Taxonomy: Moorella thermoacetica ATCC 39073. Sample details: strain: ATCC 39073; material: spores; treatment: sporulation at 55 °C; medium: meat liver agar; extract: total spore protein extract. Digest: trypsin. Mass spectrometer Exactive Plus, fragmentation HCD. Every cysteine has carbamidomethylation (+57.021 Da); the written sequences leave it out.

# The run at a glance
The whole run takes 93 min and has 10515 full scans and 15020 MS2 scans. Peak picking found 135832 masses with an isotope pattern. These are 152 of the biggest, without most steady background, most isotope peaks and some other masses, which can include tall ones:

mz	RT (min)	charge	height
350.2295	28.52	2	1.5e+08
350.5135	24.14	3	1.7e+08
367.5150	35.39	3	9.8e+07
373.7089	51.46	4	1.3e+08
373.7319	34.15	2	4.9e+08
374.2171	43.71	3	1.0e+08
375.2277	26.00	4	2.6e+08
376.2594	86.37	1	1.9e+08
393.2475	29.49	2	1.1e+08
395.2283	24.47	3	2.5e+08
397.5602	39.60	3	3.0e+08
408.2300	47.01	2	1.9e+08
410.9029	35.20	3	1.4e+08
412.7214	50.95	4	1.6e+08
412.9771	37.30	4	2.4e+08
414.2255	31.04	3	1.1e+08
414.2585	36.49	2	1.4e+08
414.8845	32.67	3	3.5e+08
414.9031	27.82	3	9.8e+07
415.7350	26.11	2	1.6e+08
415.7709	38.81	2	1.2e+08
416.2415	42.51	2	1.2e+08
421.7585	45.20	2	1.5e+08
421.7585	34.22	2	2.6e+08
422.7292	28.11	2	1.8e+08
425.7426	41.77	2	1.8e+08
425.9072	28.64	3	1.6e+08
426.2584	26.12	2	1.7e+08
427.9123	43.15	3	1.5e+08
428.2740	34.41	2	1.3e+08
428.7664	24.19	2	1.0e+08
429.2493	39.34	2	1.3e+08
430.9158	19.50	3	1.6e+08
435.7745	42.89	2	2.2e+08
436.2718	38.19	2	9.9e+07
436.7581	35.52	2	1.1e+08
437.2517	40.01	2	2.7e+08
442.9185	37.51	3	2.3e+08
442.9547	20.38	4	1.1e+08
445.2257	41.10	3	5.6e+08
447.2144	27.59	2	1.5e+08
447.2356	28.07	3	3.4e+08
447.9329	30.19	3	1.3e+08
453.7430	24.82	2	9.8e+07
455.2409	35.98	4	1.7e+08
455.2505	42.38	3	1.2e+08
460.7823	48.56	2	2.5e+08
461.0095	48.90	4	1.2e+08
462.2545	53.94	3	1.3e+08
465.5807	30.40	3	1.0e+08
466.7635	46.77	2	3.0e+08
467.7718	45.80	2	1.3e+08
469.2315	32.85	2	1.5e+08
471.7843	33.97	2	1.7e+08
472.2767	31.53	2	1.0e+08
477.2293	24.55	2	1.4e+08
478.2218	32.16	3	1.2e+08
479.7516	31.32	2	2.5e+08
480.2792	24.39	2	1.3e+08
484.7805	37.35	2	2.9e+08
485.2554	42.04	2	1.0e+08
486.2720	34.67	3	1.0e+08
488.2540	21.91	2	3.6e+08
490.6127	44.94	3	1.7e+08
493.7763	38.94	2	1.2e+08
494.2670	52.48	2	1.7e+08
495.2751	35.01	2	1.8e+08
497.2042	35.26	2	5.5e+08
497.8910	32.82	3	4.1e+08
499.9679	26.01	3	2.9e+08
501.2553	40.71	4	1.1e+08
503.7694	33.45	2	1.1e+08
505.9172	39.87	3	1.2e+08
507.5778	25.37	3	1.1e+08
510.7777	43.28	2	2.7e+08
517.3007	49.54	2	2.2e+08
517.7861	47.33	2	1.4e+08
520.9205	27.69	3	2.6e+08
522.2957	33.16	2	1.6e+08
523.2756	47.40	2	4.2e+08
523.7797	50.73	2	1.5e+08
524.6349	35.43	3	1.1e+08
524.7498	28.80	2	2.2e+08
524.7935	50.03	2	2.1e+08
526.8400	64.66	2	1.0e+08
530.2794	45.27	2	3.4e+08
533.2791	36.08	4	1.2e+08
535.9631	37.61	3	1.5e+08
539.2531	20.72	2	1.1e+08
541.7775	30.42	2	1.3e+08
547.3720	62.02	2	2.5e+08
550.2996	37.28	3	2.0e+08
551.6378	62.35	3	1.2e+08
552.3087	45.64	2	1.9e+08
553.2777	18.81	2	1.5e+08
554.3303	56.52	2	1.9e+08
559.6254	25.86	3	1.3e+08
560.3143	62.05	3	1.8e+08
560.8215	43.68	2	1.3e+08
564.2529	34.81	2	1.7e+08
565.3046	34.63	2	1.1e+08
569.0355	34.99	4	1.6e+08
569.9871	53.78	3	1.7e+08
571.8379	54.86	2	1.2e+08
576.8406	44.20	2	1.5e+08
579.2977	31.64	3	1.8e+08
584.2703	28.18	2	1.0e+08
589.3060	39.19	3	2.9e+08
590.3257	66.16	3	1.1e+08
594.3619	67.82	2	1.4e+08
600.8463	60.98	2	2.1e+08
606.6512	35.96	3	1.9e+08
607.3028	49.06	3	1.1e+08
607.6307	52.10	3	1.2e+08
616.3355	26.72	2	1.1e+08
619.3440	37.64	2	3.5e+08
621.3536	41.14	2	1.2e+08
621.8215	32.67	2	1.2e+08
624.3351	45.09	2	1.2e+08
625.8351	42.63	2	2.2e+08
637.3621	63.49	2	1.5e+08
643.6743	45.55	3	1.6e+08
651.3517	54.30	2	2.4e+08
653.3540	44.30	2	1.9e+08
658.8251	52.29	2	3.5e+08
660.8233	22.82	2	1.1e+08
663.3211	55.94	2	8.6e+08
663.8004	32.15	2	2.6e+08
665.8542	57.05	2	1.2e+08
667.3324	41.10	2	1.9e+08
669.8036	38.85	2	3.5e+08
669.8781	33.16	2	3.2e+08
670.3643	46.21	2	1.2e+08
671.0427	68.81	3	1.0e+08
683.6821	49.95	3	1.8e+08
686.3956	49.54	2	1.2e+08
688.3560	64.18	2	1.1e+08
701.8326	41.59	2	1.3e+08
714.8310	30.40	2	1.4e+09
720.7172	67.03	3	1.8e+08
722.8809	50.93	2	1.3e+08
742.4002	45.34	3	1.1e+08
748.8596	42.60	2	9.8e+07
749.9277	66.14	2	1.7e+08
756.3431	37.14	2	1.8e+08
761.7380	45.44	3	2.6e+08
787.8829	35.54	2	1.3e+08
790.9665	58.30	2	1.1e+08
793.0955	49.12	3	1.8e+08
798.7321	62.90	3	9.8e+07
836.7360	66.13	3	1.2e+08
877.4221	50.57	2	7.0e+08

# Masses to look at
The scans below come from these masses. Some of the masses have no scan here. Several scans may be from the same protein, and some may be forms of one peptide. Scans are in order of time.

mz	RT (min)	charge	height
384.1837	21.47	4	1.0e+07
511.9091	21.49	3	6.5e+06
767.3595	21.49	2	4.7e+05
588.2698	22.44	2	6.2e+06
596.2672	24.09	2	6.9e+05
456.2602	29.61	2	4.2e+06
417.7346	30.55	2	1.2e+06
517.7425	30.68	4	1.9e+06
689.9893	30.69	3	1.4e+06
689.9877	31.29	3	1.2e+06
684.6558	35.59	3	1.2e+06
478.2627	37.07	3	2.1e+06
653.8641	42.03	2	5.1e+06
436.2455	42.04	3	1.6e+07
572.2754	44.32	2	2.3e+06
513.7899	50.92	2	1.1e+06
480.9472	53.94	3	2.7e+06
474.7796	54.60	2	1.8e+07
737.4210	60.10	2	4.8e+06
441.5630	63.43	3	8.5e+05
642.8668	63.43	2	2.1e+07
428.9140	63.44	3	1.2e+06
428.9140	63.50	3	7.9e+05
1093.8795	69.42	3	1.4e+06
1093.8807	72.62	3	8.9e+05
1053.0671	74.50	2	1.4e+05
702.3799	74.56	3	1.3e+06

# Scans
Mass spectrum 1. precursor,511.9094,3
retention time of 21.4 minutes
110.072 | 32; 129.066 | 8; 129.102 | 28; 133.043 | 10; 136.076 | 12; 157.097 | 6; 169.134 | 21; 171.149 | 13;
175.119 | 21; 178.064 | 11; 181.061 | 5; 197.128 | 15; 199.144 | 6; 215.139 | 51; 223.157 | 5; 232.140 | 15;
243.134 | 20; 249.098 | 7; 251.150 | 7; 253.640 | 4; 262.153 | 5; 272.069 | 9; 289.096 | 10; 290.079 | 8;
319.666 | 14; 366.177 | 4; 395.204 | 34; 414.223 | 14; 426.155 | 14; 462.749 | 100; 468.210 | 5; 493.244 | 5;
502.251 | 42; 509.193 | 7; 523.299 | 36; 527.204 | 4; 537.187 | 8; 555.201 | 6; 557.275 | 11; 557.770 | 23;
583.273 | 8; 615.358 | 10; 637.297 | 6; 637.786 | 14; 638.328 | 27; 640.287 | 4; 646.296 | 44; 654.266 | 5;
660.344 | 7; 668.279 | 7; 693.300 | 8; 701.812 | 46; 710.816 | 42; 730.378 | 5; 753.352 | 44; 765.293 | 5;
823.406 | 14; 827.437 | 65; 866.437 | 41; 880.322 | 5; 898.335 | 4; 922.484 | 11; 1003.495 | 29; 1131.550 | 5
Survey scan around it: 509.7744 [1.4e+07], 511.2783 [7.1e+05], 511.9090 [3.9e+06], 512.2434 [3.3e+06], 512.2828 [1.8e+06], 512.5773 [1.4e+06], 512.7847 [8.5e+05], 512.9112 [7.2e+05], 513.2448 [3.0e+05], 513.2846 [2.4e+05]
Identified fragments: 175.119 [y1+ +R], 232.140 [y2+ +G], 395.204 [y3+ +Y], 523.299 [y4+ +K], 262.153 [y4++], 638.328 [y5+ +D], 319.666 [y5++], 753.352 [y6+ +D], 866.437 [y7+ +L], 1003.495 [y8+ +H], 502.251 [y8++], 1131.550 [y9+ +Q], 646.296 [y10++ +C], 710.816 [y11++ +E], 243.134 [b2+ +IE], 668.279 [b5+ +CQH], 253.640 [y4-NH3++], 493.244 [y8-H2O++], 557.275 [y9-H2O++], 557.770 [y9-NH3++], 637.297 [y10-H2O++], 637.786 [y10-NH3++], 701.812 [y11-H2O++], 215.139 [a2+], 640.287 [a5+], 223.157 [int HL-CO], 251.150 [int HL], 272.069 [int EC-H2O], 289.096 [int CQ], 290.079 [int EC], 366.177 [int HLD], 426.155 [int CQH], 555.201 [int ECQH], 110.072 [Imm-H], 133.043 [Imm-C(cam)], 136.076 [Imm-Y]
Peptide candidates:
#1 IECQHLDDKYGR | 0.99
Source protein: DNA-directed RNA polymerase subunit alpha (rpoA, Q2RFS6)

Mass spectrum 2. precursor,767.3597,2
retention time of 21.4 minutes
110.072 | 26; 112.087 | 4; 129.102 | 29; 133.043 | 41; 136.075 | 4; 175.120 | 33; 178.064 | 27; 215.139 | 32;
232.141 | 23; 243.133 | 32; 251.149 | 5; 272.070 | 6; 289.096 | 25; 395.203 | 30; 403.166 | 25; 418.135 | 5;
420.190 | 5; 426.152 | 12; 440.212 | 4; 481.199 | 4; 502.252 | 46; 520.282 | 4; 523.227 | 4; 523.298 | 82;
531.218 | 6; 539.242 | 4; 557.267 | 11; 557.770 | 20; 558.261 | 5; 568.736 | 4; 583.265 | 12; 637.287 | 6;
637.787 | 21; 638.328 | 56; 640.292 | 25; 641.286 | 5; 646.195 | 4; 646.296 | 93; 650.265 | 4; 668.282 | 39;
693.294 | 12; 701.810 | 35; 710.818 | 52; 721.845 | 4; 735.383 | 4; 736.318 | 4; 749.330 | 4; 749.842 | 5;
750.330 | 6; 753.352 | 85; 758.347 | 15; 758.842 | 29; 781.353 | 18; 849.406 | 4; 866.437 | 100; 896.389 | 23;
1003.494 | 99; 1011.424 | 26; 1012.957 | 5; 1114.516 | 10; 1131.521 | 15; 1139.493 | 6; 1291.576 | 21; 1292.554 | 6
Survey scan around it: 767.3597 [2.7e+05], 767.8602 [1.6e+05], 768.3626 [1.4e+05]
The same neutral mass as scan 1, at another charge and at about the same time. The peaks in common include scan 1's y4+, y5+, y6+, y7+, y8+, y8++, y10++ and y11++.
Identified fragments: 175.120 [y1+ +R], 232.141 [y2+ +G], 395.203 [y3+ +Y], 523.298 [y4+ +K], 638.328 [y5+ +D], 753.352 [y6+ +D], 866.437 [y7+ +L], 1003.494 [y8+ +H], 502.252 [y8++], 1291.576 [y10+ +CQ], 646.296 [y10++], 710.818 [y11++ +E], 243.133 [b2+ +IE], 403.166 [b3+ +C], 531.218 [b4+ +Q], 668.282 [b5+ +H], 781.353 [b6+ +L], 896.389 [b7+ +D], 1011.424 [b8+ +D], 736.318 [y6-NH3+], 849.406 [y7-NH3+], 1114.516 [y9-NH3+], 557.267 [y9-H2O++], 557.770 [y9-NH3++], 637.287 [y10-H2O++], 637.787 [y10-NH3++], 701.810 [y11-H2O++], 650.265 [b5-H2O+], 215.139 [a2+], 758.347 [precursor-H2O++], 758.842 [precursor-NH3++], 251.149 [int HL], 289.096 [int CQ], 426.152 [int CQH], 539.242 [int CQHL], 110.072 [Imm-H], 112.087 [Imm-R-NH3], 133.043 [Imm-C(cam)], 136.075 [Imm-Y]
Peptide candidates:
#1 IECQHLDDKYGR | 0.99
Source protein: DNA-directed RNA polymerase subunit alpha (rpoA, Q2RFS6)

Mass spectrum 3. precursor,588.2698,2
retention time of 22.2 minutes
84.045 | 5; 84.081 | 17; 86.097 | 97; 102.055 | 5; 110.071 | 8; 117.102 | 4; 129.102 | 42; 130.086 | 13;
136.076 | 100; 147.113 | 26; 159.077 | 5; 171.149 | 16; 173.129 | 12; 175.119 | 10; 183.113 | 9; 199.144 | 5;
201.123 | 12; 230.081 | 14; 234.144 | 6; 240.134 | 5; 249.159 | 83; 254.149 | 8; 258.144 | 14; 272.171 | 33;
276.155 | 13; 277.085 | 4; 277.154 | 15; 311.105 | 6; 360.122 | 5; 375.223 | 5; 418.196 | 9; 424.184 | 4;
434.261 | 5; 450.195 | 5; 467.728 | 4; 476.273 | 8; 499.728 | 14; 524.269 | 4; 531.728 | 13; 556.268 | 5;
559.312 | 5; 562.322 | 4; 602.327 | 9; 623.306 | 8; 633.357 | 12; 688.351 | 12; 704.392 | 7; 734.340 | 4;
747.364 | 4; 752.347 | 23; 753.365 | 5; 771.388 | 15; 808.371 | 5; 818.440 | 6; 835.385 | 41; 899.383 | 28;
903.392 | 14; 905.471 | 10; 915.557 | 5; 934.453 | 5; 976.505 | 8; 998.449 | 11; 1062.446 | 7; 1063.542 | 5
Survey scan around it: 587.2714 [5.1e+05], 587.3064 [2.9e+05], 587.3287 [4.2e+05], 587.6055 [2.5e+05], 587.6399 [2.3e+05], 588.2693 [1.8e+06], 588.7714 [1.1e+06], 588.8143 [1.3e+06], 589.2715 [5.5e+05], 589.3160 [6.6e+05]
Identified fragments: 147.113 [y1+ +K], 276.155 [y2+ +E], 375.223 [y3+ +V], 476.273 [y4+ +T], 623.306 [y5+ +M(ox)], 752.347 [y6+ +E], 899.383 [y7+ +M(ox)], 450.195 [y7++], 1062.446 [y8+ +Y], 531.728 [y8++], 277.154 [b2+ +LY], 129.102 [y1-H2O+], 130.086 [y1-NH3+], 258.144 [y2-H2O+], 688.351 [y6-CH4SO+], 734.340 [y6-H2O+], 835.385 [y7-CH4SO+], 418.196 [y7-CH4SO++], 998.449 [y8-CH4SO+], 499.728 [y8-CH4SO++], 249.159 [a2+], 556.268 [precursor-CH4SO++], 277.085 [int M(ox)E], 311.105 [int YM(ox)], 84.045 [Imm-E-H2O], 84.081 [Imm-K-NH3], 86.097 [Imm-L/I], 102.055 [Imm-E], 136.076 [Imm-Y]
Peptide candidates:
#1 LYM(ox)EM(ox)TVEK | 0.99
Source protein: DNA-directed RNA polymerase subunit alpha (rpoA, Q2RFS6)
Likely interfering peptide: LSASNAAQTVSK, charge 2, m/z 588.81; its peaks: 201.123 [b2+], 234.144 [y2+], 434.261 [y4+], 562.322 [y5+], 633.357 [y6+], 704.392 [y7+], 818.440 [y8+], 905.471 [y9+], 976.505 [y10+], 1063.542 [y11+]

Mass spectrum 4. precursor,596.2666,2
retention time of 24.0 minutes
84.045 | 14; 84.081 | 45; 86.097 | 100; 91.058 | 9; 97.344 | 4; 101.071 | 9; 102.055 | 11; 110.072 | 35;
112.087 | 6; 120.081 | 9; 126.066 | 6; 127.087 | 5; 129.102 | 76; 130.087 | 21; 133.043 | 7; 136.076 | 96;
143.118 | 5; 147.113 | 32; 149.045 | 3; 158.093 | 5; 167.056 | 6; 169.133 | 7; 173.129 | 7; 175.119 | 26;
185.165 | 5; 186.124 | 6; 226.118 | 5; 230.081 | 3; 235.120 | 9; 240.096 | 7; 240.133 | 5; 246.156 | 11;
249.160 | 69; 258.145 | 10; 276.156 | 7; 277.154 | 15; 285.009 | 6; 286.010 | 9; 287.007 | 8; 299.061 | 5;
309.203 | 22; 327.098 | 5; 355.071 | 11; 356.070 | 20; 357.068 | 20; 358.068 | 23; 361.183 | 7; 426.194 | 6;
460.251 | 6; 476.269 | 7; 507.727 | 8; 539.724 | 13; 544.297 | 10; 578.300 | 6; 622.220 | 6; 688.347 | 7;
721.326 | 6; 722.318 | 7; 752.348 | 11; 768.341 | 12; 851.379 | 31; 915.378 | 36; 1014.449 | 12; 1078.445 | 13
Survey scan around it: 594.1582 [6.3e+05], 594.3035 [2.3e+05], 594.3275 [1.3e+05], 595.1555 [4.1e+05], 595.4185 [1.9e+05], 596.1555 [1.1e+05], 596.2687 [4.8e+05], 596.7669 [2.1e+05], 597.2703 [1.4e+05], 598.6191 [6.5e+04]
Against scan 3, this peptide measures about 15.99 Da heavier. Recurring here: scan 3's b2+, y1+, y2+, y4+ and y6+. Shifted by that mass, divided by the ion's charge: scan 3's y7+ to 915.378, y8+ to 1078.445, y8++ to 539.724.
Identified fragments: 147.113 [y1+ +K], 276.156 [y2+ +E], 476.269 [y4+ +TV], 752.348 [y6+ +EM(ox)], 915.378 [y7+ +M(diox)], 1078.445 [y8+ +Y], 539.724 [y8++], 277.154 [b2+ +LY], 129.102 [y1-H2O+], 130.087 [y1-NH3+], 258.145 [y2-H2O+], 688.347 [y6-CH4SO+], 851.379 [y7-CH4SO+], 1014.449 [y8-CH4SO+], 507.727 [y8-CH4SO++], 249.160 [a2+], 327.098 [int YM(diox)], 84.045 [Imm-E-H2O], 84.081 [Imm-K-NH3], 86.097 [Imm-L/I], 102.055 [Imm-E], 136.076 [Imm-Y]
Peptide candidates:
#1 LYM(diox)EM(ox)TVEK | 0.90
Source protein: DNA-directed RNA polymerase subunit alpha (rpoA, Q2RFS6)

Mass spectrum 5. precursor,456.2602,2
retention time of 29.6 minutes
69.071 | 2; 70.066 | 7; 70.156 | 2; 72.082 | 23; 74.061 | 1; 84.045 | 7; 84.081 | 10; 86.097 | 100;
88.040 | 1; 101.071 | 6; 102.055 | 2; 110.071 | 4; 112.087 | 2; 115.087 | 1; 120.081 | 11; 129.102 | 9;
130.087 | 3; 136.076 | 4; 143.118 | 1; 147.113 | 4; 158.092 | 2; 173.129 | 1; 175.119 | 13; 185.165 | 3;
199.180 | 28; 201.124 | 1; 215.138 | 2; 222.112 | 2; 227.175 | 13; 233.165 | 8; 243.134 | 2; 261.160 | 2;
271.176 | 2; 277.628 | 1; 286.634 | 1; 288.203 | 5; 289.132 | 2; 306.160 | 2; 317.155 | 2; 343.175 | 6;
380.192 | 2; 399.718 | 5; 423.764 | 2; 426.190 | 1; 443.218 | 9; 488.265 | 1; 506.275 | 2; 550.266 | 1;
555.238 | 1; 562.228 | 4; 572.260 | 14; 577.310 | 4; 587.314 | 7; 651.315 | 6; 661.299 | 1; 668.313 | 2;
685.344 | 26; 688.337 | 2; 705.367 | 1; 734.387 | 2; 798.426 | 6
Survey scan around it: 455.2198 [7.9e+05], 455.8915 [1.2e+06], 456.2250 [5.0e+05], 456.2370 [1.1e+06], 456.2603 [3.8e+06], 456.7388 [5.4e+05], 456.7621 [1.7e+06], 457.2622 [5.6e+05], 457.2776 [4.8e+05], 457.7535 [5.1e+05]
Identified fragments: 175.119 [y1+ +R], 306.160 [y2+ +M], 443.218 [y3+ +H], 572.260 [y4+ +E], 286.634 [y4++], 685.344 [y5+ +I], 343.175 [y5++], 798.426 [y6+ +L], 399.718 [y6++], 227.175 [b2+ +IL], 158.092 [y1-NH3+], 289.132 [y2-NH3+], 426.190 [y3-NH3+], 555.238 [y4-NH3+], 277.628 [y4-H2O++], 668.313 [y5-NH3+], 199.180 [a2+], 215.138 [int IE-CO], 243.134 [int IE], 380.192 [int IEH], 84.045 [Imm-E-H2O], 86.097 [Imm-L/I], 102.055 [Imm-E], 110.071 [Imm-H], 112.087 [Imm-R-NH3]
Peptide candidates:
#1 ILIEHMR | 0.99
Source protein: DNA-directed RNA polymerase subunit alpha (rpoA, Q2RFS6)

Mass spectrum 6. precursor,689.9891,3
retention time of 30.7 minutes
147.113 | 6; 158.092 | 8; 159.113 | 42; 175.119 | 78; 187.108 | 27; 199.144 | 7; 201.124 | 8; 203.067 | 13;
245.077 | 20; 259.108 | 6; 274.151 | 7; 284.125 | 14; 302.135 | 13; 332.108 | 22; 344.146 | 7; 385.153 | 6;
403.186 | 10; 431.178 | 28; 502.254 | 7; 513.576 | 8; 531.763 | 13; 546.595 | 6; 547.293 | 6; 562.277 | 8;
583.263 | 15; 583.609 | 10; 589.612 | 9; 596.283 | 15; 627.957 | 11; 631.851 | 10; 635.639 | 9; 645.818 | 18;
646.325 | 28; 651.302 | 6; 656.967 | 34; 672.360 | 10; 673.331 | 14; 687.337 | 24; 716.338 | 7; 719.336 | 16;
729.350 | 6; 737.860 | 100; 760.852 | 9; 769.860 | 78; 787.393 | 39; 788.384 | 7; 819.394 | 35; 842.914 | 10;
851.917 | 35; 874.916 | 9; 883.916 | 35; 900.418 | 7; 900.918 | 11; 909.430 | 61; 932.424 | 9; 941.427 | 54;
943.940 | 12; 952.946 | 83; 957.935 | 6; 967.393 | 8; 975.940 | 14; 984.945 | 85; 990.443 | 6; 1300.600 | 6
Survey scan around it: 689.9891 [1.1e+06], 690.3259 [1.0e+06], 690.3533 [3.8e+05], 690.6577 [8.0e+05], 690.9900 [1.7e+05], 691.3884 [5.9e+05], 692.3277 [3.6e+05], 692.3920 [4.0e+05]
Identified fragments: 175.119 [y1+ +R], 547.293 [y4+ +TRD], 274.151 [y4++], 531.763 [y8++], 596.283 [y9++ +E], 645.818 [y10++ +V], 719.336 [y11++ +M(ox)], 769.860 [y12++ +T], 819.394 [y13++ +V], 883.916 [y14++ +E], 589.612 [y14+++], 941.427 [y15++ +D], 627.957 [y15+++], 984.945 [y16++ +S], 656.967 [y16+++], 187.108 [b2+ +VS], 302.135 [b3+ +D], 431.178 [b4+ +E], 158.092 [y1-NH3+], 687.337 [y11-CH4SO++], 737.860 [y12-CH4SO++], 760.852 [y12-H2O++], 787.393 [y13-CH4SO++], 851.917 [y14-CH4SO++], 874.916 [y14-H2O++], 909.430 [y15-CH4SO++], 932.424 [y15-H2O++], 952.946 [y16-CH4SO++], 975.940 [y16-H2O++], 284.125 [b3-H2O+], 159.113 [a2+], 201.124 [int VT], 203.067 [int SD], 245.077 [int DE], 332.108 [int SDE], 344.146 [int DEV], 646.325 [y10++ M+1]
Peptide candidates:
#1 VSDEVTM(ox)VEKEEETRDR | 0.99
Source protein: DNA-directed RNA polymerase subunit alpha (rpoA, Q2RFS6)

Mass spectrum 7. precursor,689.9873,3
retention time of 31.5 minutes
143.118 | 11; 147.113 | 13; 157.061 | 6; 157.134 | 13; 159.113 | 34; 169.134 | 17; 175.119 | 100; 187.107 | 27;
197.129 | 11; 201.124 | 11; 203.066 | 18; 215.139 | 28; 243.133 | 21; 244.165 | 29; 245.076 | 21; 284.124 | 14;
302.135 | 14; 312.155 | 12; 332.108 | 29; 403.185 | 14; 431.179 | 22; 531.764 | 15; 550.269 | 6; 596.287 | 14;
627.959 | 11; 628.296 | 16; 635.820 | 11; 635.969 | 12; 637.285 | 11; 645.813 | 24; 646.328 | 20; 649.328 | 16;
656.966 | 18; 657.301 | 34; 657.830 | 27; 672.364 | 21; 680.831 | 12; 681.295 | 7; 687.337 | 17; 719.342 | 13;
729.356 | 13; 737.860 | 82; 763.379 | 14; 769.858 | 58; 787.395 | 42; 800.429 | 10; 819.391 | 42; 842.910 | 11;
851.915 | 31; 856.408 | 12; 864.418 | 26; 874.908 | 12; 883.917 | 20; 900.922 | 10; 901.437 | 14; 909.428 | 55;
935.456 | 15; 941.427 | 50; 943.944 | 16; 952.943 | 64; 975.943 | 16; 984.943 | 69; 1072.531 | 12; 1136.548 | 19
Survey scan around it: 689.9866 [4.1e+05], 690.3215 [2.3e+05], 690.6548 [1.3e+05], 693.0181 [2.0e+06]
The same precursor as scan 6. Shared peaks include that scan's y11++, y12++, y13++, y14++, y15++, y15+++, y16++ and y16+++.
Identified fragments: 175.119 [y1+ +R], 531.764 [y8++], 596.287 [y9++ +E], 645.813 [y10++ +V], 719.342 [y11++ +M(ox)], 769.858 [y12++ +T], 819.391 [y13++ +V], 883.917 [y14++ +E], 941.427 [y15++ +D], 627.959 [y15+++], 984.943 [y16++ +S], 656.966 [y16+++], 187.107 [b2+ +VS], 302.135 [b3+ +D], 431.179 [b4+ +E], 687.337 [y11-CH4SO++], 737.860 [y12-CH4SO++], 787.395 [y13-CH4SO++], 851.915 [y14-CH4SO++], 874.908 [y14-H2O++], 909.428 [y15-CH4SO++], 952.943 [y16-CH4SO++], 975.943 [y16-H2O++], 284.124 [b3-H2O+], 159.113 [a2+], 403.185 [a4+], 332.108 [int SDE], 628.296 [y15+++ M+1], 657.301 [y16+++ M+1]
Peptide candidates:
#1 VSDEVTM(ox)VEKEEETRDR | 0.99
Source protein: DNA-directed RNA polymerase subunit alpha (rpoA, Q2RFS6)

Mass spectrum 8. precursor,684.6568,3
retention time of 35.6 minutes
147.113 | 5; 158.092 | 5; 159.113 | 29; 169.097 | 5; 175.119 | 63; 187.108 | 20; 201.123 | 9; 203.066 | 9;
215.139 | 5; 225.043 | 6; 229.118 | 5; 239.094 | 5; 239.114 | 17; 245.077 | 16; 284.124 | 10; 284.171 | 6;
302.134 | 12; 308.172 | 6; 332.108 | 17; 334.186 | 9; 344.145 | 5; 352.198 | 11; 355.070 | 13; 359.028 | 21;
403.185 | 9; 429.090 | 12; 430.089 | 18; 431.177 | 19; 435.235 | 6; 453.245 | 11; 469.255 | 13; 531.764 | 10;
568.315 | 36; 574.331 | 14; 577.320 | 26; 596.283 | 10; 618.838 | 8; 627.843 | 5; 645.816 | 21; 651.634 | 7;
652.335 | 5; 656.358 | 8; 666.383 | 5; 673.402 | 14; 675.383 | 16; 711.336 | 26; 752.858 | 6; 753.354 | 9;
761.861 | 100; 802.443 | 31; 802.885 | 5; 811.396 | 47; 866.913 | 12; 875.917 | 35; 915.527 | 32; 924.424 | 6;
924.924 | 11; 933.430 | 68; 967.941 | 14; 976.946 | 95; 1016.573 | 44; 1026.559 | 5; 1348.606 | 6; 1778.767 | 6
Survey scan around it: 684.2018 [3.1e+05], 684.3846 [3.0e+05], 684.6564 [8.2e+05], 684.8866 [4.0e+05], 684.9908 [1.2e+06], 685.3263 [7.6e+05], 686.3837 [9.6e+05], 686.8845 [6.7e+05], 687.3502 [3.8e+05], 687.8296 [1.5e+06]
Compared with scan 7, the neutral mass is about 15.99 Da lighter. Shared peaks include that scan's b2+, b3+, b4+, y1+, y8++, y9++ and y10++. Shifted by that mass, divided by the ion's charge: that scan's y11++ to 711.336, y12++ to 761.861, y13++ to 811.396, y14++ to 875.917, y15++ to 933.430.
Identified fragments: 175.119 [y1+ +R], 531.764 [y8++], 596.283 [y9++ +E], 645.816 [y10++ +V], 711.336 [y11++ +M], 761.861 [y12++ +T], 811.396 [y13++ +V], 875.917 [y14++ +E], 933.430 [y15++ +D], 976.946 [y16++ +S], 651.634 [y16+++], 187.108 [b2+ +VS], 302.134 [b3+ +D], 431.177 [b4+ +E], 158.092 [y1-NH3+], 752.858 [y12-H2O++], 753.354 [y12-NH3++], 802.885 [y13-NH3++], 866.913 [y14-H2O++], 924.424 [y15-H2O++], 924.924 [y15-NH3++], 967.941 [y16-H2O++], 169.097 [b2-H2O+], 284.124 [b3-H2O+], 159.113 [a2+], 403.185 [a4+], 201.123 [int VT], 203.066 [int SD], 229.118 [int EV], 245.077 [int DE], 332.108 [int SDE], 344.145 [int DEV]
Peptide candidates:
#1 VSDEVTMVEKEEETRDR | 0.99
Source protein: DNA-directed RNA polymerase subunit alpha (rpoA, Q2RFS6)

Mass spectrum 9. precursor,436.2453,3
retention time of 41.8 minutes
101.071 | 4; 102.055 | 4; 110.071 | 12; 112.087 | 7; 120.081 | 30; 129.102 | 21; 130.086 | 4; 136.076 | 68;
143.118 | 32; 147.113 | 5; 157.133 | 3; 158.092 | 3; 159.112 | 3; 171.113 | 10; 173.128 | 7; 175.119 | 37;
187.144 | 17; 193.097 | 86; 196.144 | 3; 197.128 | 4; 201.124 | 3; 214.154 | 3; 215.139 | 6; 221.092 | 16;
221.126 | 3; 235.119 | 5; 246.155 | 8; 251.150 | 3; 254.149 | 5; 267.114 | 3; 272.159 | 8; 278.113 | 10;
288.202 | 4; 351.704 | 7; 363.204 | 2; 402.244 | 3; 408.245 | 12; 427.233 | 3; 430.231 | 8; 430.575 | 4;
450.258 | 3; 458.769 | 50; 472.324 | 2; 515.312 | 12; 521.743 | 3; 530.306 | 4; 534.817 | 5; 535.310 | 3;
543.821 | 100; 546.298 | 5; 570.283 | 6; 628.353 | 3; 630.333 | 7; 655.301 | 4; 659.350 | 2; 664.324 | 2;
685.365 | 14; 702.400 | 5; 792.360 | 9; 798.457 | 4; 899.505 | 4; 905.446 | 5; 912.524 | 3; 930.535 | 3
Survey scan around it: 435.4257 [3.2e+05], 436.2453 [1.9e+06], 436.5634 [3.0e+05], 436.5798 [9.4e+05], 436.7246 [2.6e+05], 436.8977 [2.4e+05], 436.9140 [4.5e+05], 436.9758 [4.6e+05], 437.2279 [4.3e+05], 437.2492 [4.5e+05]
Identified fragments: 175.119 [y1+ +R], 702.400 [y6+], 351.704 [y6++], 408.245 [y7++ +L], 458.769 [y8++ +T], 515.312 [y9++ +I], 543.821 [y10++ +G], 221.092 [b2+ +GY], 278.113 [b3+ +G], 158.092 [y1-NH3+], 628.353 [y5-NH3+], 798.457 [y7-NH3+], 899.505 [y8-NH3+], 450.258 [y8-NH3++], 534.817 [y10-H2O++], 535.310 [y10-NH3++], 193.097 [a2+], 143.118 [int GI-CO], 171.113 [int GI], 173.128 [int SL-CO], 187.144 [int IT-CO], 197.128 [int IT-H2O], 201.124 [int SL], 215.139 [int IT], 254.149 [int GIT-H2O], 272.159 [int GIT], 112.087 [Imm-R-NH3], 136.076 [Imm-Y]
Peptide candidates:
#1 GYGITLGNSLRR | 0.99
Source protein: DNA-directed RNA polymerase subunit alpha (rpoA, Q2RFS6)

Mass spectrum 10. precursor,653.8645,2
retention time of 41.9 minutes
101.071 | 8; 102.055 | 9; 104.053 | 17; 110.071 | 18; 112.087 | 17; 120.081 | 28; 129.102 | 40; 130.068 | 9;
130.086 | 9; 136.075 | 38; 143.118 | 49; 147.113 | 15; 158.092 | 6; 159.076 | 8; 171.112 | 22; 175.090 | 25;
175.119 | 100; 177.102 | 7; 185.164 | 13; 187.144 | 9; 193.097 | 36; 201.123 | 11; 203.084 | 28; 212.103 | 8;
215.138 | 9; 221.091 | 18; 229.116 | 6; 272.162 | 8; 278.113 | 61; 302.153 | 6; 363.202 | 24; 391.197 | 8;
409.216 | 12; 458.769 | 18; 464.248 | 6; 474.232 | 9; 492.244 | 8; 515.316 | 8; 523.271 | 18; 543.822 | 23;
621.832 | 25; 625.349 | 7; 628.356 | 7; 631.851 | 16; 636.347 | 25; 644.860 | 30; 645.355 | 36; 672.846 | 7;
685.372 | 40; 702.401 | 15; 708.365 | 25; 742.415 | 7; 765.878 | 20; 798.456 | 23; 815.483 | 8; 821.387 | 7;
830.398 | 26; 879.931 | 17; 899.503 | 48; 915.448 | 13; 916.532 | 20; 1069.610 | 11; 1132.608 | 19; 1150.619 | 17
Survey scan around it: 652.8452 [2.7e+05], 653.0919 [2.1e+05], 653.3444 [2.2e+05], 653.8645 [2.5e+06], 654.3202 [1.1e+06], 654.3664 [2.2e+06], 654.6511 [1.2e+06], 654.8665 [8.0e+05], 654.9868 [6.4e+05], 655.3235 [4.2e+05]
The same neutral mass as scan 9, in a different charge state and at about the same time. The peaks in common include that scan's b2+, b3+, y1+, y6+, y8++, y9++ and y10++.
Identified fragments: 175.119 [y1+ +R], 702.401 [y6+], 815.483 [y7+ +L], 916.532 [y8+ +T], 458.769 [y8++], 515.316 [y9++ +I], 543.822 [y10++ +G], 625.349 [y11++ +Y], 221.091 [b2+ +GY], 278.113 [b3+ +G], 391.197 [b4+ +I], 492.244 [b5+ +T], 1132.608 [b11+], 158.092 [y1-NH3+], 628.356 [y5-NH3+], 685.372 [y6-NH3+], 798.456 [y7-NH3+], 899.503 [y8-NH3+], 1069.610 [y10-NH3+], 474.232 [b5-H2O+], 193.097 [a2+], 363.202 [a4+], 464.248 [a5+], 644.860 [precursor-H2O++], 645.355 [precursor-NH3++], 143.118 [int GI-CO], 171.112 [int GI], 187.144 [int IT-CO], 201.123 [int SL], 215.138 [int IT], 272.162 [int GIT], 112.087 [Imm-R-NH3], 136.075 [Imm-Y]
Peptide candidates:
#1 GYGITLGNSLRR | 0.99
Source protein: DNA-directed RNA polymerase subunit alpha (rpoA, Q2RFS6)

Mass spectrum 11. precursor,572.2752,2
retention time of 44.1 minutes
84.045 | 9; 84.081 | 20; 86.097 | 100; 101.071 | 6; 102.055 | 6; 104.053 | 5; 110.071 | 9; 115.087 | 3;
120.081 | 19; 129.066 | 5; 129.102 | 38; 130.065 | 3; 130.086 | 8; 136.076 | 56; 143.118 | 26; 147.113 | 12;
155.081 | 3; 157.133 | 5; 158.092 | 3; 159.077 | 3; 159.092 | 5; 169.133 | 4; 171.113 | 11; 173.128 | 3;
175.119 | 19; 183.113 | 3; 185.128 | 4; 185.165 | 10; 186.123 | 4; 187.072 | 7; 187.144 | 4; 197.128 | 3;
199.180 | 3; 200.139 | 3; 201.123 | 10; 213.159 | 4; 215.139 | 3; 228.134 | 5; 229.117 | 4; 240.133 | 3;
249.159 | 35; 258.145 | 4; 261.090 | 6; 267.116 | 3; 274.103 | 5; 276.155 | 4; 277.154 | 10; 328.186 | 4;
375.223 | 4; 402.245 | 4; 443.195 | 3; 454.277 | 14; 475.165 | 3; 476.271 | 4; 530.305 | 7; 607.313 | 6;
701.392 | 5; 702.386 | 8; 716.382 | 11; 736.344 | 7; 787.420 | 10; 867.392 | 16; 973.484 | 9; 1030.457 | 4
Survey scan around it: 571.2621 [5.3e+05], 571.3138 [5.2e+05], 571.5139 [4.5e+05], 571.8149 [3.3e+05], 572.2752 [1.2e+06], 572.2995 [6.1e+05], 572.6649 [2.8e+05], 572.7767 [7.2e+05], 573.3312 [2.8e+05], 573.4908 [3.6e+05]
Compared with scan 3, the neutral mass is about 31.99 Da lighter. Recurring here: scan 3's b2+, y1+, y2+, y3+ and y4+. Shifted by that mass: that scan's y7+ to 867.392, y8+ to 1030.457.
Identified fragments: 147.113 [y1+ +K], 276.155 [y2+ +E], 375.223 [y3+ +V], 476.271 [y4+ +T], 607.313 [y5+ +M], 867.392 [y7+ +ME], 1030.457 [y8+ +Y], 277.154 [b2+ +LY], 129.102 [y1-H2O+], 130.086 [y1-NH3+], 258.145 [y2-H2O+], 249.159 [a2+], 173.128 [int TV-CO], 183.113 [int TV-H2O], 201.123 [int TV], 229.117 [int VE], 261.090 [int ME], 84.045 [Imm-E-H2O], 84.081 [Imm-K-NH3], 86.097 [Imm-L/I], 102.055 [Imm-E], 104.053 [Imm-M], 136.076 [Imm-Y]
Peptide candidates:
#1 LYMEMTVEK | 0.99
Source protein: DNA-directed RNA polymerase subunit alpha (rpoA, Q2RFS6)
Likely interfering peptide: GLGEAWQQVR, charge 2, m/z 572.30; its peaks: 171.113 [b2+], 175.119 [y1+], 228.134 [b3+], 402.245 [y3+], 530.305 [y4+], 716.382 [y5+], 787.420 [y6+], 973.484 [y8+]

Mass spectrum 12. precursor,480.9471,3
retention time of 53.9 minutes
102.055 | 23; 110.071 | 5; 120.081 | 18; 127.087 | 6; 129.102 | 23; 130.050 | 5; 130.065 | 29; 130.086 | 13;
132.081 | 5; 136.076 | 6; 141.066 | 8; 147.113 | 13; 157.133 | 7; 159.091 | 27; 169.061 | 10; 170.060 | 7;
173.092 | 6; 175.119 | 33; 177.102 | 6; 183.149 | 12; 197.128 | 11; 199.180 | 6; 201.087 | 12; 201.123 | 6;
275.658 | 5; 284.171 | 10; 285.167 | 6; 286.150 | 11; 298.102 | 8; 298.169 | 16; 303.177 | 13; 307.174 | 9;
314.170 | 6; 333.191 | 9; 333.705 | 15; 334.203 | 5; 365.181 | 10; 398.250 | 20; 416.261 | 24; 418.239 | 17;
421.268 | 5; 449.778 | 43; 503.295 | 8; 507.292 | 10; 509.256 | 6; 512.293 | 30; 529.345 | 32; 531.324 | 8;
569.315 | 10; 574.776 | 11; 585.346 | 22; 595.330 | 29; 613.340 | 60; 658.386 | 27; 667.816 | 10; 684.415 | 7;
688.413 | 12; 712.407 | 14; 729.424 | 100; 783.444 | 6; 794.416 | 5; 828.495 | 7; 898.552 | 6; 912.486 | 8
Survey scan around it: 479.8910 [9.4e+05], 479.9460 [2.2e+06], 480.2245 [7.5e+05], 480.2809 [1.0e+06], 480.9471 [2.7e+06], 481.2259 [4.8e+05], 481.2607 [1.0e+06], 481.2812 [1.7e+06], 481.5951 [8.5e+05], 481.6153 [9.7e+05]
Identified fragments: 175.119 [y1+ +R], 303.177 [y2+ +Q], 416.261 [y3+ +L], 529.345 [y4+ +L], 658.386 [y5+ +E], 729.424 [y6+ +A], 828.495 [y7+ +V], 285.167 [b3+ +RAG], 398.250 [b4+ +I], 512.293 [b5+ +N], 613.340 [b6+ +T], 307.174 [b6++], 712.407 [b7+ +V], 783.444 [b8+ +A], 912.486 [b9+ +E], 286.150 [y2-NH3+], 595.330 [b6-H2O+], 298.169 [b6-H2O++], 585.346 [a6+], 684.415 [a7+], 173.092 [int AE-CO], 201.087 [int AE], 201.123 [int TV], 314.170 [int AEL], 102.055 [Imm-E]
Peptide candidates:
#1 RAGINTVAELLQR | 0.99
Source protein: DNA-directed RNA polymerase subunit alpha (rpoA, Q2RFS6)

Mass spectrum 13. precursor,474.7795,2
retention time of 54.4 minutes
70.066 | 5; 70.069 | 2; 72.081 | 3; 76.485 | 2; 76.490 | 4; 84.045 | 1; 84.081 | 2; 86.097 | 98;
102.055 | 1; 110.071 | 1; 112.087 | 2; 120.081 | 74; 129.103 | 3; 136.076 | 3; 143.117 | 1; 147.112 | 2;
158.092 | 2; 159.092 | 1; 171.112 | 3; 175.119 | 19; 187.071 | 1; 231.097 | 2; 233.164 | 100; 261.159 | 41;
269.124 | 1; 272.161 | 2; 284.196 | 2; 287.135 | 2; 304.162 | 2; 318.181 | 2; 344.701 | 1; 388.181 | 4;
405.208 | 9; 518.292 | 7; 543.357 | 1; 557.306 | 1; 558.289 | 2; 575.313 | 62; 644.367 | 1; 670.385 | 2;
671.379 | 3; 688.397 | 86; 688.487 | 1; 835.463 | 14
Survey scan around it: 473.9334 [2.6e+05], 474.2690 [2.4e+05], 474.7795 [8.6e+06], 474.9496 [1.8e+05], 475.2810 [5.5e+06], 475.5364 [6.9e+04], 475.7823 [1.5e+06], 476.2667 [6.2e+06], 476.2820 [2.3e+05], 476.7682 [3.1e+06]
Identified fragments: 175.119 [y1+ +R], 304.162 [y2+ +E], 405.208 [y3+ +T], 518.292 [y4+ +L], 575.313 [y5+ +G], 688.397 [y6+ +L], 344.701 [y6++], 835.463 [y7+ +F], 261.159 [b2+ +LF], 158.092 [y1-NH3+], 287.135 [y2-NH3+], 388.181 [y3-NH3+], 557.306 [y5-H2O+], 558.289 [y5-NH3+], 670.385 [y6-H2O+], 233.164 [a2+], 143.117 [int LG-CO], 171.112 [int LG], 231.097 [int TE], 272.161 [int GLT], 284.196 [int LGL], 318.181 [int FLG], 84.045 [Imm-E-H2O], 86.097 [Imm-L/I], 102.055 [Imm-E], 112.087 [Imm-R-NH3], 120.081 [Imm-F]
Peptide candidates:
#1 LFLGLTER | 0.99
Source protein: DNA-directed RNA polymerase subunit alpha (rpoA, Q2RFS6)

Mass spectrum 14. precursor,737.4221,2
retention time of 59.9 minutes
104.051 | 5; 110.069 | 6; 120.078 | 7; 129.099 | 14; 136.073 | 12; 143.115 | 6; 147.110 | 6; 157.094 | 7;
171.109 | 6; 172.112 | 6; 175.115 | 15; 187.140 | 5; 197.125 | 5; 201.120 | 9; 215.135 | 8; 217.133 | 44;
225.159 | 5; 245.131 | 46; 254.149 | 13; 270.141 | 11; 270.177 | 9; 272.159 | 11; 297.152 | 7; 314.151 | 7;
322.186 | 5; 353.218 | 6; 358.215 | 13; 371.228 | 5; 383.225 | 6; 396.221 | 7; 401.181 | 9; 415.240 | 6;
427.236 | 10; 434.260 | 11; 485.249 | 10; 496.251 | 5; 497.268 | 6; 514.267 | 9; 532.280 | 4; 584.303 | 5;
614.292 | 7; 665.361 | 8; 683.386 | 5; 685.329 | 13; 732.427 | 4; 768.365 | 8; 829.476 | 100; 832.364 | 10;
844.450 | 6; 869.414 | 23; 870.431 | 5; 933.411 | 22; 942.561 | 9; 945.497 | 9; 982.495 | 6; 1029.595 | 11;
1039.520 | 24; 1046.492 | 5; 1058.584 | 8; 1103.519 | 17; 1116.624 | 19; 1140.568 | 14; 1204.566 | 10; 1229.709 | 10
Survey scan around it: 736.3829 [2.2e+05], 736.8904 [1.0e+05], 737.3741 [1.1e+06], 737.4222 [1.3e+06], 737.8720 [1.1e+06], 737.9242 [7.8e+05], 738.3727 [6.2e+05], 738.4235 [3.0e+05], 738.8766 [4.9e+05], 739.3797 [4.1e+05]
Identified fragments: 434.260 [y4+], 732.427 [y8+], 829.476 [y9+ +P], 415.240 [y9++], 942.561 [y10+ +L], 1029.595 [y11+ +S], 1116.624 [y12+ +S], 1229.709 [y13+ +L], 245.131 [b2+ +ML], 358.215 [b3+ +L], 532.280 [b5+ +SS], 427.236 [b4-H2O+], 514.267 [b5-H2O+], 254.149 [int AVT-H2O], 272.159 [int AVT], 396.221 [int PGAAV], 497.268 [int PGAAVT], 104.051 [Imm-M]
Peptide candidates:
#1 MLLSSLPGAAVTSVK | 0.99
Source protein: DNA-directed RNA polymerase subunit alpha (rpoA, Q2RFS6)

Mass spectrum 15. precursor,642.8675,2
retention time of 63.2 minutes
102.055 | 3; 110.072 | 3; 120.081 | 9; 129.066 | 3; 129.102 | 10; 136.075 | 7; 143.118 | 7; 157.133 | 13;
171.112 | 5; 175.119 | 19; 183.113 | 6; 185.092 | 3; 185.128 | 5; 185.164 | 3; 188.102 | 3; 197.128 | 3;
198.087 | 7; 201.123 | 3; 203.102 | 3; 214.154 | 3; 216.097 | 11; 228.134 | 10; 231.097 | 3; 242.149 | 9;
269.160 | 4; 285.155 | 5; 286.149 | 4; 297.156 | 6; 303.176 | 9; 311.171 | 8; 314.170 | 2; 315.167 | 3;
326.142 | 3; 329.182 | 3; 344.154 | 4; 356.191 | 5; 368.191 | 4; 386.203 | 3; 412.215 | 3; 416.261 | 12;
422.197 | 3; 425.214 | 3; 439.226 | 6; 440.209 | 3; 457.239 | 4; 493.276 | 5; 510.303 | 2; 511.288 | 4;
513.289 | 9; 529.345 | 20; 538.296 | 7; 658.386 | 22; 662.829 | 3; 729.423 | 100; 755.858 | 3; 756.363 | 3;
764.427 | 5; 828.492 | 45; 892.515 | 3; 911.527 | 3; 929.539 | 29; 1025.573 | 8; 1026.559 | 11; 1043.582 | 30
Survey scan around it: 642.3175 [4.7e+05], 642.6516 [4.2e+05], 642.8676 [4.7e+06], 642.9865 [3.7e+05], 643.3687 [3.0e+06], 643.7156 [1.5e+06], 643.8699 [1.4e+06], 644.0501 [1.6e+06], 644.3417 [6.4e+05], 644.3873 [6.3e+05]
Compared with scan 12, the neutral mass is about 156.10 Da lighter. Shared peaks include scan 12's y1+, y2+, y3+, y4+, y5+, y6+ and y7+. Moved by the same mass: scan 12's b3+ to 129.066 (b2+ here), b4+ to 242.149 (b3+ here), b5+ to 356.191 (b4+ here), b6+ to 457.239 (b5+ here).
Identified fragments: 175.119 [y1+ +R], 303.176 [y2+ +Q], 416.261 [y3+ +L], 529.345 [y4+ +L], 658.386 [y5+ +E], 729.423 [y6+ +A], 828.492 [y7+ +V], 929.539 [y8+ +T], 1043.582 [y9+ +N], 129.066 [b2+ +AG], 242.149 [b3+ +I], 356.191 [b4+ +N], 457.239 [b5+ +T], 286.149 [y2-NH3+], 911.527 [y8-H2O+], 1025.573 [y9-H2O+], 1026.559 [y9-NH3+], 513.289 [y9-H2O++], 439.226 [b5-H2O+], 440.209 [b5-NH3+], 538.296 [b6-H2O+], 214.154 [a3+], 143.118 [int GI-CO], 171.112 [int GI], 183.113 [int TV-H2O], 188.102 [int NT-CO], 198.087 [int NT-H2O], 201.123 [int TV], 216.097 [int NT], 228.134 [int IN], 285.155 [int GIN], 297.156 [int NTV-H2O], 311.171 [int INT-H2O], 314.170 [int AEL], 315.167 [int NTV], 329.182 [int INT], 386.203 [int GINT], 102.055 [Imm-E]
Peptide candidates:
#1 AGINTVAELLQR | 0.99
Source protein: DNA-directed RNA polymerase subunit alpha (rpoA, Q2RFS6)

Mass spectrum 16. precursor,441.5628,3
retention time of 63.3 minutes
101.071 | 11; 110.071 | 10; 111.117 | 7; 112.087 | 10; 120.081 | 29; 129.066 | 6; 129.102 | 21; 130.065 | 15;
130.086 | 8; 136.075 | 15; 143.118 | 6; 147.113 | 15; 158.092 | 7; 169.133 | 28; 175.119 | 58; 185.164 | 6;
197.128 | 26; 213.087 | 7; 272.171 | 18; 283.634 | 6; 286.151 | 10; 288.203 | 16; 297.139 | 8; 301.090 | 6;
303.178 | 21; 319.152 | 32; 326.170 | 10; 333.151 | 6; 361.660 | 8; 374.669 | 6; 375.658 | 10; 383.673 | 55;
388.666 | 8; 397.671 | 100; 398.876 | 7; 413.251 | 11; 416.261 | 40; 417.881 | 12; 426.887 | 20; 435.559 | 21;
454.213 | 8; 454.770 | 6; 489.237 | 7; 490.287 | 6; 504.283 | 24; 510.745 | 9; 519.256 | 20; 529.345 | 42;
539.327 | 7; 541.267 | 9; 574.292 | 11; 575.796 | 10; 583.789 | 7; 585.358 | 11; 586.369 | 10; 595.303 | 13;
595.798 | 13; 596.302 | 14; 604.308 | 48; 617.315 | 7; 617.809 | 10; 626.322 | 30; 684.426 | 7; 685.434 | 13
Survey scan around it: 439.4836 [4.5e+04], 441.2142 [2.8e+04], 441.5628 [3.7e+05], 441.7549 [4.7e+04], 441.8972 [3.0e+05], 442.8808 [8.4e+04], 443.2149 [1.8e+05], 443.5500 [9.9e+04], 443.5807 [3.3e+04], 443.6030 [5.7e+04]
Relative to scan 15, this peptide measures about 37.95 Da heavier. Shared peaks include scan 15's b2+, y1+, y2+, y3+ and y4+.
Identified fragments: 175.119 [y1+ +R], 303.178 [y2+ +Q], 416.261 [y3+ +L], 529.345 [y4+ +L], 541.267 [y9++], 398.876 [y10+++ +I], 626.322 [y11++ +G], 417.881 [y11+++], 129.066 [b2+ +AG], 158.092 [y1-NH3+], 286.151 [y2-NH3+], 617.315 [y11-H2O++], 617.809 [y11-NH3++], 101.071 [a2+], 435.559 [precursor-H2O+++], 112.087 [Imm-R-NH3]
Peptide candidates:
#1 AGINTVAELLQR plus a calcium ion in place of two protons (+37.947 Da), site not determined | 0.90
Source protein: DNA-directed RNA polymerase subunit alpha (rpoA, Q2RFS6)

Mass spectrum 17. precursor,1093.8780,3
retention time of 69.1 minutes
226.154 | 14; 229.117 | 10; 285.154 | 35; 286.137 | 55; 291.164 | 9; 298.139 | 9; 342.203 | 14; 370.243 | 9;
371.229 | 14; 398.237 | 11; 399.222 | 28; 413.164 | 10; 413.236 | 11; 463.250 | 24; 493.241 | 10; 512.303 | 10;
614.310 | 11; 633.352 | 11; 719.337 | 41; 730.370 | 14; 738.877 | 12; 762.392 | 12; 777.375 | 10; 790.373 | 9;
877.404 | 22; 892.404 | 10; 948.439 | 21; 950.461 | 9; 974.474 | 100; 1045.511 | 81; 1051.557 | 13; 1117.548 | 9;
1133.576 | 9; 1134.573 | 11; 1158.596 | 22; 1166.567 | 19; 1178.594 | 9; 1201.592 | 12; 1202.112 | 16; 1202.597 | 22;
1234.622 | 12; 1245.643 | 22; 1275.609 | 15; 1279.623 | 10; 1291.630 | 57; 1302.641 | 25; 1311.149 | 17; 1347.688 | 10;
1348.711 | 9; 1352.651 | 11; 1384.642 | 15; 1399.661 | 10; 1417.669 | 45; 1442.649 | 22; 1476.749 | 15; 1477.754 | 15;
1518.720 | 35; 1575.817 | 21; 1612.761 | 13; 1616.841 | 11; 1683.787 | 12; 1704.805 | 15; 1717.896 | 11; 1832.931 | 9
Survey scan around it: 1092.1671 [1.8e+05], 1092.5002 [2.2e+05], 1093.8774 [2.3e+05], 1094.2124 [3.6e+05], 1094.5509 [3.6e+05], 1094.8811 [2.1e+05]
Identified fragments: 463.250 [y5+], 633.352 [y7+ +AV], 762.392 [y8+ +E], 974.474 [y10+ +PD], 1045.511 [y11+ +A], 1158.596 [y12+ +I], 1302.641 [y14+ +GS], 1417.669 [y15+ +D], 1518.720 [y16+ +T], 1704.805 [y17+ +W], 285.154 [b3+ +VGQ], 398.237 [b4+ +I], 614.310 [b6+ +TD], 777.375 [b7+ +Y], 892.404 [b8+ +D], 1133.576 [b10+ +KL], 1234.622 [b11+ +T], 1476.749 [b13+ +LE], 738.877 [b13++], 1575.817 [b14+ +V], 1202.112 [b22++], 1399.661 [y15-H2O+], 730.370 [b13-NH3++], 370.243 [a4+], 229.117 [int EV], 342.203 [int LEV], 413.164 [int APDE], 1134.573 [b10+ M+1], 1477.754 [b13+ M+1]
Peptide candidates:
#1 VGQITDYDKLTLEVWTDGSIAPDEAVSSAAK | 0.99
Source protein: DNA-directed RNA polymerase subunit alpha (rpoA, Q2RFS6)
Likely interfering peptide: AVDLLM(ox)AM(ox)ANDLGVDTPKVPFVASAPEAMSGK, charge 3, m/z 1093.21; its peaks: 286.137 [b3+], 291.164 [y3+], 399.222 [b4+], 493.241 [y5+], 512.303 [b5+], 719.337 [y7+], 790.373 [y8+], 877.404 [y9+], 948.439 [y10+], 1291.630 [y13+]

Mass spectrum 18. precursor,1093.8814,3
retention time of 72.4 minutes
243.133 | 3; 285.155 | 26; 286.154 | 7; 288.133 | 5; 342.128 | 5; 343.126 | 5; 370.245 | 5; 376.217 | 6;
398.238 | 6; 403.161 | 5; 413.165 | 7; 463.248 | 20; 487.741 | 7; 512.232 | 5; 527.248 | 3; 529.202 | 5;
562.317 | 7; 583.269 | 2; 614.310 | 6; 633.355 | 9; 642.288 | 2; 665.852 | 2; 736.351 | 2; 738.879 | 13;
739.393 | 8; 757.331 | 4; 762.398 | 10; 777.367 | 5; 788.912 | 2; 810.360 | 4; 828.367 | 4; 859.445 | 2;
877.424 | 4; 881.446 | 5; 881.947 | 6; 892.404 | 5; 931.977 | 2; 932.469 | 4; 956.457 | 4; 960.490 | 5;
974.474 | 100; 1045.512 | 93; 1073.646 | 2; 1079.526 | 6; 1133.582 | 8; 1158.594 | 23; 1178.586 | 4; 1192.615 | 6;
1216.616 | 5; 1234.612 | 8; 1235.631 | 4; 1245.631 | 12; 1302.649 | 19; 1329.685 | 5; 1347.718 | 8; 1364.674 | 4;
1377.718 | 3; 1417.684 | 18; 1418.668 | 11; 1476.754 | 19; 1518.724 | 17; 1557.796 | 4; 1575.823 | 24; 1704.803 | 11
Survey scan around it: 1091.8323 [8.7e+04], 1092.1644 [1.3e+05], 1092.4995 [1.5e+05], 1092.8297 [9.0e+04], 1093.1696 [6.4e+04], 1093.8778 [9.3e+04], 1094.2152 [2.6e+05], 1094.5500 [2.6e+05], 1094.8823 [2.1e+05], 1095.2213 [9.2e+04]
Same precursor as scan 17, but 3 min later. The peaks in common include that scan's y8+, y10+, y11+, y12+, y14+, y15+, y16+ and y17+.
Identified fragments: 376.217 [y4+], 463.248 [y5+ +S], 562.317 [y6+ +V], 633.355 [y7+ +A], 762.398 [y8+ +E], 877.424 [y9+ +D], 974.474 [y10+ +P], 487.741 [y10++], 1045.512 [y11+ +A], 1158.594 [y12+ +I], 1245.631 [y13+ +S], 1302.649 [y14+ +G], 1417.684 [y15+ +D], 1518.724 [y16+ +T], 1704.803 [y17+ +W], 285.155 [b3+ +VGQ], 398.238 [b4+ +I], 614.310 [b6+ +TD], 777.367 [b7+ +Y], 892.404 [b8+ +D], 1133.582 [b10+ +KL], 1347.718 [b12+ +TL], 1476.754 [b13+ +E], 738.879 [b13++], 1575.823 [b14+ +V], 881.446 [b15++ +W], 931.977 [b16++ +T], 956.457 [y10-H2O+], 1216.616 [b11-H2O+], 665.852 [b12-NH3++], 1557.796 [b14-H2O+], 370.245 [a4+], 243.133 [int LE], 286.154 [int VW], 288.133 [int WT], 342.128 [int PDE], 403.161 [int WTD], 413.165 [int APDE], 512.232 [int PDEAV], 881.947 [b15++ M+1]
Peptide candidates:
#1 VGQITDYDKLTLEVWTDGSIAPDEAVSSAAK | 0.99
Source protein: DNA-directed RNA polymerase subunit alpha (rpoA, Q2RFS6)

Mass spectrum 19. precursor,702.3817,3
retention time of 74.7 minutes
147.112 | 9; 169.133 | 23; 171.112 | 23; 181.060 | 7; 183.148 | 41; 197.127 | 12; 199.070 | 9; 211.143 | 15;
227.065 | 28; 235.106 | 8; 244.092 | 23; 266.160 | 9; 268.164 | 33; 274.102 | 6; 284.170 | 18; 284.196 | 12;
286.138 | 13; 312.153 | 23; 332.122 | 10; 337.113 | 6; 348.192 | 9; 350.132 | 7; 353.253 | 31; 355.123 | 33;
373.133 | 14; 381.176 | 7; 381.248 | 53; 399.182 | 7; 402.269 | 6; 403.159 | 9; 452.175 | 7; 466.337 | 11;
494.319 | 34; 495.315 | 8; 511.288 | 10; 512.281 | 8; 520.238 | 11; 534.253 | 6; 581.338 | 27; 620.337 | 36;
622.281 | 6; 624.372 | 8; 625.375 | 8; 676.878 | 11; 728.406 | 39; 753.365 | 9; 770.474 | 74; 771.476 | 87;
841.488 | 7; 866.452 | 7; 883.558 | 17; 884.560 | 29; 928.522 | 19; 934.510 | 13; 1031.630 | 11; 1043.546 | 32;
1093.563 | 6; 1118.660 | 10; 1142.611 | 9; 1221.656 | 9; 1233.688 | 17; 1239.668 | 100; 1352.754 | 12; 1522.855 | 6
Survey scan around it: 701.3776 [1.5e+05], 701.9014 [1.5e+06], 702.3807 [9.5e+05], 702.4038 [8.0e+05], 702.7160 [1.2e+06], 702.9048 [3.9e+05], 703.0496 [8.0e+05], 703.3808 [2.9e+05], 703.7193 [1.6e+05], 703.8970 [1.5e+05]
Identified fragments: 147.112 [y1+ +K], 284.170 [y2+ +H], 581.338 [y5+ +SPI], 728.406 [y6+ +F], 841.488 [y7+ +L], 928.522 [y8+ +S], 1043.546 [y9+ +D], 1142.611 [y10+ +V], 1239.668 [y11+ +P], 620.337 [y11++], 1352.754 [y12+ +I], 676.878 [y12++], 1522.855 [y14+ +GI], 373.133 [b3+ +EDQ], 866.452 [b8+], 266.160 [y2-H2O+], 1221.656 [y11-H2O+], 227.065 [b2-H2O+], 355.123 [b3-H2O+], 452.175 [b4-H2O+], 622.281 [b6-H2O+], 268.164 [int PIG], 284.196 [int IGI], 312.153 [int PVD], 348.192 [int SLF], 381.248 [int PIGI]
Peptide candidates:
#1 EDQPIGIIPVDSLFSPIHK | 0.99
Source protein: DNA-directed RNA polymerase subunit alpha (rpoA, Q2RFS6)
Likely interfering peptide: VADSFLPSLAAALK, charge 2, m/z 701.90; its peaks: 171.112 [b2+], 286.138 [b3+], 402.269 [y4+], 520.238 [b5+], 770.474 [y8+], 883.558 [y9+]

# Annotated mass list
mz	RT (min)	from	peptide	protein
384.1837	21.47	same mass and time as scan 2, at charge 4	IECQHLDDKYGR	rpoA
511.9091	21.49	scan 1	IECQHLDDKYGR	rpoA
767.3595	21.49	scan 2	IECQHLDDKYGR	rpoA
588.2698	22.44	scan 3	LYM(ox)EM(ox)TVEK	rpoA
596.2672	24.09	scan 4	LYM(diox)EM(ox)TVEK	rpoA
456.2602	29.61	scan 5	ILIEHMR	rpoA
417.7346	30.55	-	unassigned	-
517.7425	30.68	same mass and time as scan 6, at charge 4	VSDEVTM(ox)VEKEEETRDR	rpoA
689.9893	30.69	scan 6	VSDEVTM(ox)VEKEEETRDR	rpoA
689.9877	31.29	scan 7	VSDEVTM(ox)VEKEEETRDR	rpoA
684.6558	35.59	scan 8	VSDEVTMVEKEEETRDR	rpoA
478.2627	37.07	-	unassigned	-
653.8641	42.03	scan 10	GYGITLGNSLRR	rpoA
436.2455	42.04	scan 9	GYGITLGNSLRR	rpoA
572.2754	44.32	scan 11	LYMEMTVEK	rpoA
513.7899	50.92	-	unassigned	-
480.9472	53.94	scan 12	RAGINTVAELLQR	rpoA
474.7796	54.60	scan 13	LFLGLTER	rpoA
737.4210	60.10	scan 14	MLLSSLPGAAVTSVK	rpoA
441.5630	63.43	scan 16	AGINTVAELLQR and a calcium ion in place of two protons (+37.947 Da), position not fixed by the fragments	rpoA
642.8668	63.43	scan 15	AGINTVAELLQR	rpoA
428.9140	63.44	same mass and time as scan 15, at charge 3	AGINTVAELLQR	rpoA
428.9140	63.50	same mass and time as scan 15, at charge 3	AGINTVAELLQR	rpoA
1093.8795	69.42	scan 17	VGQITDYDKLTLEVWTDGSIAPDEAVSSAAK	rpoA
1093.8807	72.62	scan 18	VGQITDYDKLTLEVWTDGSIAPDEAVSSAAK	rpoA
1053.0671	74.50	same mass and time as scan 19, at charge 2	EDQPIGIIPVDSLFSPIHK	rpoA
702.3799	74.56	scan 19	EDQPIGIIPVDSLFSPIHK	rpoA

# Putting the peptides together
- Scans 1, 2, 3, 4, 5, 6, 7, 8, 9, 10, 11, 12, 13, 14, 15, 16, 17, 18 and 19: 11 peptides of DNA-directed RNA polymerase subunit alpha (rpoA, Q2RFS6). These scans cover residues 9-20, 29-55, 134-142, 155-173, 183-245 and 266-278 of its 313 residues.